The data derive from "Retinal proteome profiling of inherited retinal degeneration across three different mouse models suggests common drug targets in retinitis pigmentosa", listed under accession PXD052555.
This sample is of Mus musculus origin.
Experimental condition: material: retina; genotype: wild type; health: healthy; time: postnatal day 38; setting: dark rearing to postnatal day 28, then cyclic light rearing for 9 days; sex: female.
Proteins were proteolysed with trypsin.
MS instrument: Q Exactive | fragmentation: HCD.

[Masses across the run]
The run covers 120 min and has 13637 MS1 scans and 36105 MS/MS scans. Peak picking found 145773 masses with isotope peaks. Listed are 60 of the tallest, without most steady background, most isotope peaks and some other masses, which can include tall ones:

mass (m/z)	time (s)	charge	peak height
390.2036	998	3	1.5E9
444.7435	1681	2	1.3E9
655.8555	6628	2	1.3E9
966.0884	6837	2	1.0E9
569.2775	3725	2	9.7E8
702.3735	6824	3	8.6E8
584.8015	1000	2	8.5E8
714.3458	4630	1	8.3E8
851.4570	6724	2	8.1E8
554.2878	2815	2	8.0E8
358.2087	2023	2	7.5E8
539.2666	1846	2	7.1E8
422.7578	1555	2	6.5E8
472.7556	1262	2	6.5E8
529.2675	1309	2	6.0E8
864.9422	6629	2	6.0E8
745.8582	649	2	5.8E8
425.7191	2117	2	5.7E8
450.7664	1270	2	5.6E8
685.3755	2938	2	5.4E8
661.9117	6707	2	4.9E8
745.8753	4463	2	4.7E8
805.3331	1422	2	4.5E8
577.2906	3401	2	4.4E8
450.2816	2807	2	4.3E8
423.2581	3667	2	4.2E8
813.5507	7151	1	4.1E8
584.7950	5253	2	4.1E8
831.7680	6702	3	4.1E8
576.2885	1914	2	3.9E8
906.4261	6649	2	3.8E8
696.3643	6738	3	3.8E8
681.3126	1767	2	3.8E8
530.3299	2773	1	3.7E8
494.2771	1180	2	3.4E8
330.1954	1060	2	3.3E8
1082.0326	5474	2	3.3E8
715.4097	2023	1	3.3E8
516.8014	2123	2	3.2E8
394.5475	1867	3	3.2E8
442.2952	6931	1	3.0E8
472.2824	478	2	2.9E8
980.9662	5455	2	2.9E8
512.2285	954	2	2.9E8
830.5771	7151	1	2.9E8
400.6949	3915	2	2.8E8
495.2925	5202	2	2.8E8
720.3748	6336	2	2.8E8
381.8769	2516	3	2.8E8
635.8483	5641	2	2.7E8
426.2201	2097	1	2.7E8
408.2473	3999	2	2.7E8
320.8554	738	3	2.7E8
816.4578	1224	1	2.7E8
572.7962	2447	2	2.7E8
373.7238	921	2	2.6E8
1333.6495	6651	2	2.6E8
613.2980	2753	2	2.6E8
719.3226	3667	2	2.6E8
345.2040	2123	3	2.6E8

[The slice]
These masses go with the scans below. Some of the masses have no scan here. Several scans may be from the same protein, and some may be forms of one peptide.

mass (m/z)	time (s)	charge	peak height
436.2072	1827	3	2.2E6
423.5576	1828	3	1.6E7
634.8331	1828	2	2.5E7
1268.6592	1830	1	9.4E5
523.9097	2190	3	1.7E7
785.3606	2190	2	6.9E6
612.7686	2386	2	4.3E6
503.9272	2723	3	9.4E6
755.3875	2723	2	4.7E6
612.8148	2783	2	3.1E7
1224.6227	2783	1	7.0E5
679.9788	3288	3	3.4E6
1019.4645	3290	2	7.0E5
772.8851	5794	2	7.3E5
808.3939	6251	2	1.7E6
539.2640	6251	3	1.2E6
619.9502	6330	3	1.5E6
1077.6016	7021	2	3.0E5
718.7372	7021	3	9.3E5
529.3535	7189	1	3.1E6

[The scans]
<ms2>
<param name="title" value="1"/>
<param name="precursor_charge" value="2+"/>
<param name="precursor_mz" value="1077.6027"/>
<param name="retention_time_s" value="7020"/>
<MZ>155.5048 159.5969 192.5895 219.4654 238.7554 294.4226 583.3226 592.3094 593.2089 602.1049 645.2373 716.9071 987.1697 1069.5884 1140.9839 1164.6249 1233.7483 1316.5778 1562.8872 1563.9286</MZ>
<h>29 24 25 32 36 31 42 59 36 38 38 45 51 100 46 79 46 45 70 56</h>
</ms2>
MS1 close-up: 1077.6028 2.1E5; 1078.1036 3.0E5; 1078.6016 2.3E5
Assigned peaks: 592.3094 y5 | 716.9071 b13-17^2 | 1164.6249 b10 | 1562.8872 b14
Top hit: NPILERLAEQIATLC[+57.0215]ATLK
Match confidence: 0.60
Protein: Syntaxin-binding protein 1 (Stxbp1, O08599), if the peptide is right

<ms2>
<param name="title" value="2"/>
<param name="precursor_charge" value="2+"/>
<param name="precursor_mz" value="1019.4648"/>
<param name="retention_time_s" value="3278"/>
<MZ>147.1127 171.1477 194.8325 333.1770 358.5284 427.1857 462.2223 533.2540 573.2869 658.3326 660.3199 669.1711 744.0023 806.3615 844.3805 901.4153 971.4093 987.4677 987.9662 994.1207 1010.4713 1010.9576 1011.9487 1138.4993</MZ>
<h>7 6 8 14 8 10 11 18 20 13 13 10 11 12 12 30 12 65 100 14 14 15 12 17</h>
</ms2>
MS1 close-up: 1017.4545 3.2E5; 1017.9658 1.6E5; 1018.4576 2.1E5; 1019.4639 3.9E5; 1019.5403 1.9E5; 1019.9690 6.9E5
Assigned peaks: 147.1127 y1 | 333.1770 y3 | 462.2223 y4 | 533.2540 y5 | 658.3326 b5 | 806.3615 y8 | 844.3805 b15-18^2 | 901.4153 b7 | 987.4677 parent-64^2 | 987.9662 parent-64^2+i | 1010.4713 parent-18^2 | 1010.9576 parent-17^2
Top hit: LC[+57.0215]RVEQDLAM[+15.9949]GTDAEGEK
Match confidence: 0.90
Protein: Syntaxin-binding protein 1 (Stxbp1, O08599)

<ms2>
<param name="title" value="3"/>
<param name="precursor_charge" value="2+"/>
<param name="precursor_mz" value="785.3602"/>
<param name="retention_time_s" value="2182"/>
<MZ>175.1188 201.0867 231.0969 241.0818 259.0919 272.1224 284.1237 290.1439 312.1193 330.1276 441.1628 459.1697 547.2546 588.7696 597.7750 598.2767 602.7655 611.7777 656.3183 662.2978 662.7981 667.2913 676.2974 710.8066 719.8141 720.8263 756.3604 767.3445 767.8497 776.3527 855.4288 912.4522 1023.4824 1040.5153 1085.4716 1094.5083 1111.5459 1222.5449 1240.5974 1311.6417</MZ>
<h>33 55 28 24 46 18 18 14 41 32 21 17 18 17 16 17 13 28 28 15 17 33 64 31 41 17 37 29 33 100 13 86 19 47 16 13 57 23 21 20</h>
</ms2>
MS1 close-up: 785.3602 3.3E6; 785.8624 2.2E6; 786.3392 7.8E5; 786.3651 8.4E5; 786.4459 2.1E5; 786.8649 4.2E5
Assigned peaks: 201.0867 internal EA | 231.0969 a2 | 241.0818 b2-18 | 259.0919 b2 | 272.1224 internal AEA | 312.1193 b3-18 | 330.1276 b3 | 441.1628 b4-18 | 459.1697 b4 | 602.7655 b11-18^2 | 611.7777 b11^2 | 656.3183 y12^2 | 667.2913 b12-18^2 | 676.2974 b12^2 | 710.8066 b13-18^2 | 719.8141 b13^2 | 720.8263 y13^2 | 756.3604 y6 | 776.3527 parent-18^2 | 855.4288 y7 | 912.4522 y8 | 1023.4824 y9-17 | 1040.5153 y9 | 1085.4716 b10 | 1094.5083 y10-17 | 1111.5459 y10 | 1222.5449 b11 | 1240.5974 y11 | 1311.6417 y12
Top hit: EEAEAQGVRDHESL
Match confidence: 0.99
Protein: Hepatoma-derived growth factor (Hdgf, P51859)

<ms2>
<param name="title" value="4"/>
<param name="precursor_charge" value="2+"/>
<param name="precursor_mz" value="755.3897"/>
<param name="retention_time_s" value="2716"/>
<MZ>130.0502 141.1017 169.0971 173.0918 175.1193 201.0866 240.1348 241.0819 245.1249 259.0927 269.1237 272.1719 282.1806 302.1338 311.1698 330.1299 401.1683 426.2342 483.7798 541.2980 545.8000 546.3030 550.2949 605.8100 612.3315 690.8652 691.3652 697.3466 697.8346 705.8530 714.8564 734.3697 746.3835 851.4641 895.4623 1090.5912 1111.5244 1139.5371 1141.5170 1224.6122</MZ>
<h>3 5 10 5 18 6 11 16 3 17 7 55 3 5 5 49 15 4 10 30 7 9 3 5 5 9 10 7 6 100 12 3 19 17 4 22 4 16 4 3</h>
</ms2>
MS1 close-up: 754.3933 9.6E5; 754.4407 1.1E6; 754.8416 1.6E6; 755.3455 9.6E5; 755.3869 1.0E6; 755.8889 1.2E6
Assigned peaks: 175.1193 y1 | 245.1249 y2-17 | 269.1237 b2-17 | 690.8652 y11^2 | 691.3652 y11^2+i | 746.3835 parent-18^2 | 895.4623 y7 | 1111.5244 y9 | 1224.6122 y10
Top hit: ERISEQTYQLSR
Match confidence: 0.90
Protein: Syntaxin-binding protein 1 (Stxbp1, O08599)

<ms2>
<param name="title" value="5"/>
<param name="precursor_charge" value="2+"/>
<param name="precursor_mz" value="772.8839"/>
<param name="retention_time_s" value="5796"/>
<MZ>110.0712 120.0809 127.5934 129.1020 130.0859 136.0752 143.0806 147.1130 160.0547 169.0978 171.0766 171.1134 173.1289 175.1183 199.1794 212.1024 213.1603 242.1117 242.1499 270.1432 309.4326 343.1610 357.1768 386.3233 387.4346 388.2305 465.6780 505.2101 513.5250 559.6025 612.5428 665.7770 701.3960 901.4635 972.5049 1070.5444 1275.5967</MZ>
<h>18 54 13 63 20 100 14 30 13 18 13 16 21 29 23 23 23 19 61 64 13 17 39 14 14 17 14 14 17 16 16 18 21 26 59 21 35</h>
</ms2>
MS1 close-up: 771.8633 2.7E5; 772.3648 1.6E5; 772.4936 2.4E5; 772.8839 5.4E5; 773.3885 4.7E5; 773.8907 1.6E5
Assigned peaks: 143.0806 a2 | 171.0766 b2 | 175.1183 y1 | 242.1499 a3 | 270.1432 b3 | 357.1768 b4 | 388.2305 y4 | 701.3960 y7 | 901.4635 y9 | 972.5049 y10 | 1275.5967 y13
Top hit: [+42.0106]-AGVSSEAEAEALAAAR
Match confidence: 0.99
Protein: non-specific serine/threonine protein kinase (Trp53rkb, Q543M9)

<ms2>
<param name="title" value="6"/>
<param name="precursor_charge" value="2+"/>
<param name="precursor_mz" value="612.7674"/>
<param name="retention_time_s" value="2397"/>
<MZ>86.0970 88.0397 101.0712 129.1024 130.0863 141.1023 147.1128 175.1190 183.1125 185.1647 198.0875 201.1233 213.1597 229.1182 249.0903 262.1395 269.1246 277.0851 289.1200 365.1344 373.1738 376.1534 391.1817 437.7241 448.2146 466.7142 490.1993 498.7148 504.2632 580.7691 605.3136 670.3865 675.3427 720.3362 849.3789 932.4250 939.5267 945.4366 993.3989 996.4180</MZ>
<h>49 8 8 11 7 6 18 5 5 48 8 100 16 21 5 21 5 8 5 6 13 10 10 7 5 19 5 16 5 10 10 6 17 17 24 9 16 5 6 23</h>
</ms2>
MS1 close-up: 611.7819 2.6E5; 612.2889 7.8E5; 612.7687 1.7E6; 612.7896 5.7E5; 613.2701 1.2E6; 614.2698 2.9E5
Assigned peaks: 86.0970 immonium L/I | 88.0397 a1 | 129.1024 y1-18 | 130.0863 y1-17 | 147.1128 y1 | 201.1233 a2 | 229.1182 b2 | 249.0903 internal M[+15.9949]E-28 | 262.1395 y2 | 277.0851 internal M[+15.9949]E | 373.1738 y3-18 | 376.1534 b3 | 391.1817 y3 | 466.7142 y8-64^2 | 490.1993 y8-17^2 | 498.7148 y8^2 | 504.2632 y4 | 580.7691 parent-64^2 | 605.3136 y5 | 720.3362 y6 | 849.3789 y7 | 932.4250 y8-64 | 996.4180 y8
Top hit: DIM[+15.9949]EDTIEDK
Match confidence: 0.99
Protein: Syntaxin-binding protein 1 (Stxbp1, O08599)

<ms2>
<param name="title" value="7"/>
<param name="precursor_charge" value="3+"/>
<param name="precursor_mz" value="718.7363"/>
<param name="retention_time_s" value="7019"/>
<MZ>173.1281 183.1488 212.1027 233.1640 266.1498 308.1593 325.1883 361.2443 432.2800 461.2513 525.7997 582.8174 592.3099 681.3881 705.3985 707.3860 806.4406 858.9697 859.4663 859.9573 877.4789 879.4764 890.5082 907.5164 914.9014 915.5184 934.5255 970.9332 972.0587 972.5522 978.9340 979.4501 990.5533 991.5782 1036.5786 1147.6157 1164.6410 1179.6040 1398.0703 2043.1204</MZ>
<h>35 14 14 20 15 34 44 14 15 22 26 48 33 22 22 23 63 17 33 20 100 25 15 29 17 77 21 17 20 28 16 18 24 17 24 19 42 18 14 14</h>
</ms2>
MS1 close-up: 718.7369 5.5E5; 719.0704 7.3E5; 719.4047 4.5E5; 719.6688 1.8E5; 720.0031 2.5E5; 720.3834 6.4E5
Assigned peaks: 212.1027 b2 | 308.1593 b3-17 | 325.1883 b3 | 361.2443 y3 | 432.2800 y4 | 582.8174 b10^2 | 592.3099 y5 | 705.3985 y6 | 707.3860 y13-18^2 | 806.4406 y7 | 858.9697 y15^2 | 859.4663 y8-18 | 877.4789 y8 | 890.5082 b8-17 | 915.5184 y16^2 | 972.0587 y17^2 | 972.5522 y9-18 | 990.5533 y9 | 1036.5786 b9 | 1147.6157 b10-17 | 1164.6410 b10
Top hit: NPILERLAEQIATLC[+57.0215]ATLK
Match confidence: 0.99
Protein: Syntaxin-binding protein 1 (Stxbp1, O08599)

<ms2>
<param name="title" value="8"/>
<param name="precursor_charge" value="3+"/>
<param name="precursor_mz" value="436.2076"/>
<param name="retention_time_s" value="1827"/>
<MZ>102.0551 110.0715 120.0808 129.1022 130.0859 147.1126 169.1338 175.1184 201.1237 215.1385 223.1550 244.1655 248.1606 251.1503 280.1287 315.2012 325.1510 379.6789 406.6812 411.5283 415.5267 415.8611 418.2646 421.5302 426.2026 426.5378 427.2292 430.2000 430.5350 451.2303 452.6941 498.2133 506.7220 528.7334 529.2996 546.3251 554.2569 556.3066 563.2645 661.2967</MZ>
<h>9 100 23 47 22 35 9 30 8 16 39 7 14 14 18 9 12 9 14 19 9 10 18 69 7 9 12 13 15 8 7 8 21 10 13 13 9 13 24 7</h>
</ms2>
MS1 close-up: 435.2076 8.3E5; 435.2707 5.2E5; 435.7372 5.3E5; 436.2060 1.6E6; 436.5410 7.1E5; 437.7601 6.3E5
Assigned peaks: 129.1022 y1-18 | 130.0859 y1-17 | 147.1126 y1 | 215.1385 b2 | 248.1606 y2 | 430.2000 parent-18^3 | 430.5350 parent-17^3
Top hit: TIDLC[+57.0215]NNPMTK
Match confidence: 0.25

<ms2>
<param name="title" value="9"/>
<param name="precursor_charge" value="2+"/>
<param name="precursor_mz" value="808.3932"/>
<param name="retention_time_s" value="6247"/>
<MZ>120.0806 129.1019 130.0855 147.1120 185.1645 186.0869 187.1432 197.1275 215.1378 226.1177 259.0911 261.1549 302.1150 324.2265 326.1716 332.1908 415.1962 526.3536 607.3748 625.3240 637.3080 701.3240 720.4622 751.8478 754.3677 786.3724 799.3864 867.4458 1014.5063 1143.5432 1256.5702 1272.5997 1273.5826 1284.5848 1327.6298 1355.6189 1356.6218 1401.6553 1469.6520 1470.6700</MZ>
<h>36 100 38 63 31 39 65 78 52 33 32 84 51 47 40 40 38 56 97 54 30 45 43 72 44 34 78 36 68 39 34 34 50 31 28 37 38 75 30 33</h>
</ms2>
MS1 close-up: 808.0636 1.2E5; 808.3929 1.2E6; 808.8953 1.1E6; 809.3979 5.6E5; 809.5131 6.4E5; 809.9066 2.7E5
Assigned peaks: 120.0806 immonium F | 129.1019 y1-18 | 130.0855 y1-17 | 147.1120 y1 | 186.0869 internal AN | 187.1432 a2 | 197.1275 b2-18 | 215.1378 b2 | 259.0911 internal EE | 261.1549 y2 | 326.1716 b3-18 | 332.1908 y3 | 701.3240 y12^2 | 751.8478 y13^2 | 754.3677 y7 | 799.3864 parent-18^2 | 867.4458 y8 | 1014.5063 y9 | 1143.5432 y10 | 1272.5997 y11 | 1284.5848 b11 | 1327.6298 a12 | 1355.6189 b12 | 1356.6218 b12+i | 1401.6553 y12 | 1469.6520 b13
Top hit: LTEEEFIEGTLANK with a sodium ion in place of a proton (+21.982 Da) (unlocalised)
Match confidence: 0.90
Protein: Recoverin (Rcvrn, P34057)

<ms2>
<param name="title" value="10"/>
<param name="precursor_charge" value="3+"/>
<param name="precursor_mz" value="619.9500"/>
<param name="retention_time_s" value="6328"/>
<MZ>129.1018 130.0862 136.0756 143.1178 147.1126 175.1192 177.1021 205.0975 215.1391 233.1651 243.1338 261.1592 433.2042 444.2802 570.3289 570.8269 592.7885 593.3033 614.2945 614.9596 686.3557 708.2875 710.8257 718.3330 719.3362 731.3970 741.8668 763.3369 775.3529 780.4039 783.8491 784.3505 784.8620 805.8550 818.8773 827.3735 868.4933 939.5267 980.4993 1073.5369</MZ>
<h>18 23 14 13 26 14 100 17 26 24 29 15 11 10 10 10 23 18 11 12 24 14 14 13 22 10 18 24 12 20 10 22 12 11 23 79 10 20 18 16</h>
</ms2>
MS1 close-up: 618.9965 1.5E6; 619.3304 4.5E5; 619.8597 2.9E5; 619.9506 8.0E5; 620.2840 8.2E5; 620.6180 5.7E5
Assigned peaks: 129.1018 y1-18 | 130.0862 y1-17 | 147.1126 y1 | 177.1021 a2 | 205.0975 b2 | 215.1391 internal IE-28 | 243.1338 internal IE | 444.2802 y4 | 710.8257 y12-17^2 | 719.3362 y12^2 | 827.3735 y14^2
Top hit: GFSEGLWEIENNPTVK, carrying a calcium ion in place of two protons (+37.947 Da) at an undetermined site
Match confidence: 0.40
Protein: Hepatoma-derived growth factor (Hdgf, P51859), if the peptide is right

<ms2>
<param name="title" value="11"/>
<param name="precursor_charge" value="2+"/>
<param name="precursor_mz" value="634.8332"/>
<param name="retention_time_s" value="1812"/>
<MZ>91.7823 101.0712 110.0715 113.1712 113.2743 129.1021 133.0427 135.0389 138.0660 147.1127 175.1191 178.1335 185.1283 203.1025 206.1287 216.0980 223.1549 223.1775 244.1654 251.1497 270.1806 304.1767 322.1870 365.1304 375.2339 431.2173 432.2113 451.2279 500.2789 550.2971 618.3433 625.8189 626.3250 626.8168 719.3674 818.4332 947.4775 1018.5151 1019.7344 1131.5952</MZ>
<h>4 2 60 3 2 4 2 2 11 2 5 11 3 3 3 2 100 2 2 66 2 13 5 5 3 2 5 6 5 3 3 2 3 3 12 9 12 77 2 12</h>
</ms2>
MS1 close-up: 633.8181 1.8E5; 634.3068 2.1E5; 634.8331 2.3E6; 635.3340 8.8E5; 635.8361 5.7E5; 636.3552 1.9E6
Assigned peaks: 101.0712 immonium Q | 110.0715 immonium H | 175.1191 y1 | 185.1283 internal IA | 216.0980 internal SQ | 223.1549 a2 | 251.1497 b2 | 304.1767 b3-18 | 322.1870 b3 | 375.2339 y3 | 451.2279 b4 | 550.2971 b5 | 626.3250 parent-17^2 | 719.3674 y6 | 818.4332 y7 | 947.4775 y8 | 1018.5151 y9 | 1131.5952 y10
Top hit: HIAEVSQEVTR
Match confidence: 0.99
Protein: Syntaxin-binding protein 1 (Stxbp1, O08599)

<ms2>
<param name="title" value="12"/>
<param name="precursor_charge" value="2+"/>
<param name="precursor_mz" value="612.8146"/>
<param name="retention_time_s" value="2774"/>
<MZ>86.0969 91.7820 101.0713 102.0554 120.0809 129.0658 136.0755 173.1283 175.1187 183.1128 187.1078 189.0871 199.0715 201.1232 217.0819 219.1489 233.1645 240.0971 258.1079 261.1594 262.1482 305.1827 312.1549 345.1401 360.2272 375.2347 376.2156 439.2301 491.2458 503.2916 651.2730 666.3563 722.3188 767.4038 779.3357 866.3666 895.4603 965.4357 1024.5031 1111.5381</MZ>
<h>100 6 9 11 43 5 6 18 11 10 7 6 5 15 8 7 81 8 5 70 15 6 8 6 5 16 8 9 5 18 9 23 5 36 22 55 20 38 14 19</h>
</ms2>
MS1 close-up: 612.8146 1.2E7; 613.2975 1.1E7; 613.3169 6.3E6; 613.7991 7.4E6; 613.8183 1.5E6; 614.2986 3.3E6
Compared with scan 4, this peptide measures about 285.15 Da lighter. The peaks in common include scan 4's y1, y7 and y9.
Assigned peaks: 86.0969 immonium L/I | 101.0713 immonium Q | 102.0554 immonium E | 136.0755 immonium Y | 173.1283 a2 | 175.1187 y1 | 183.1128 b2-18 | 189.0871 internal SE-28 | 199.0715 internal SE-18 | 201.1232 b2 | 217.0819 internal SE | 240.0971 internal EQ-18 | 258.1079 internal EQ | 262.1482 y2 | 312.1549 b3-18 | 345.1401 internal SEQ | 375.2347 y3 | 439.2301 y7-18^2 | 503.2916 y4 | 666.3563 y5 | 767.4038 y6 | 895.4603 y7 | 1024.5031 y8 | 1111.5381 y9
Top hit: ISEQTYQLSR
Match confidence: 0.99
Protein: Syntaxin-binding protein 1 (Stxbp1, O08599)
Likely co-fragmented peptide: LFVSGAC[+57.0215]DASAK [z=2] - 261.1594 b2 | 305.1827 y3 | 360.2272 b3 | 376.2156 y4 | 491.2458 y5 | 651.2730 y6 | 779.3357 y8 | 866.3666 y9 | 965.4357 y10

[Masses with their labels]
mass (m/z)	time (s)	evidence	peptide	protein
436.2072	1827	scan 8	TIDLC[+57.0215]NNPMTK (only a guess)	-
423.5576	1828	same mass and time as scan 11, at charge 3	HIAEVSQEVTR	Stxbp1
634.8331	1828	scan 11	HIAEVSQEVTR	Stxbp1
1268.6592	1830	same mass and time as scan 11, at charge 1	HIAEVSQEVTR	Stxbp1
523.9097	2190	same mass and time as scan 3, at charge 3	EEAEAQGVRDHESL	Hdgf
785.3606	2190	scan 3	EEAEAQGVRDHESL	Hdgf
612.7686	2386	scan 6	DIM[+15.9949]EDTIEDK	Stxbp1
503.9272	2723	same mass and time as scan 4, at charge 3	ERISEQTYQLSR	Stxbp1
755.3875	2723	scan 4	ERISEQTYQLSR	Stxbp1
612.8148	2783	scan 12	ISEQTYQLSR	Stxbp1
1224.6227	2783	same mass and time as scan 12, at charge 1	ISEQTYQLSR	Stxbp1
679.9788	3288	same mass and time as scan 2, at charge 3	LC[+57.0215]RVEQDLAM[+15.9949]GTDAEGEK	Stxbp1
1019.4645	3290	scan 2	LC[+57.0215]RVEQDLAM[+15.9949]GTDAEGEK	Stxbp1
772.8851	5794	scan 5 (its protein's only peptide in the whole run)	[+42.0106]-AGVSSEAEAEALAAAR	Trp53rkb (rests on one peptide)
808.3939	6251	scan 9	LTEEEFIEGTLANK plus a sodium ion in place of a proton (+21.982 Da), site not determined	Rcvrn
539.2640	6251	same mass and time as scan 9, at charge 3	LTEEEFIEGTLANK plus a sodium ion in place of a proton (+21.982 Da), site not determined	Rcvrn
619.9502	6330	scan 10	GFSEGLWEIENNPTVK + a calcium ion in place of two protons (+37.947 Da) (site open) (only a guess)	Hdgf, if the peptide is right
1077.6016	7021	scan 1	NPILERLAEQIATLC[+57.0215]ATLK (uncertain)	Stxbp1, if the peptide is right
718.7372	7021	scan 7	NPILERLAEQIATLC[+57.0215]ATLK	Stxbp1
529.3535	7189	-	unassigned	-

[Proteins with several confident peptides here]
- Scans 2, 4, 6, 7, 11 and 12: 6 peptides of Syntaxin-binding protein 1 (Stxbp1, O08599). These scans cover residues 166-184, 295-305, 365-382, 466-477 and 484-493 of its 594 residues. Scan 1 may belong here too.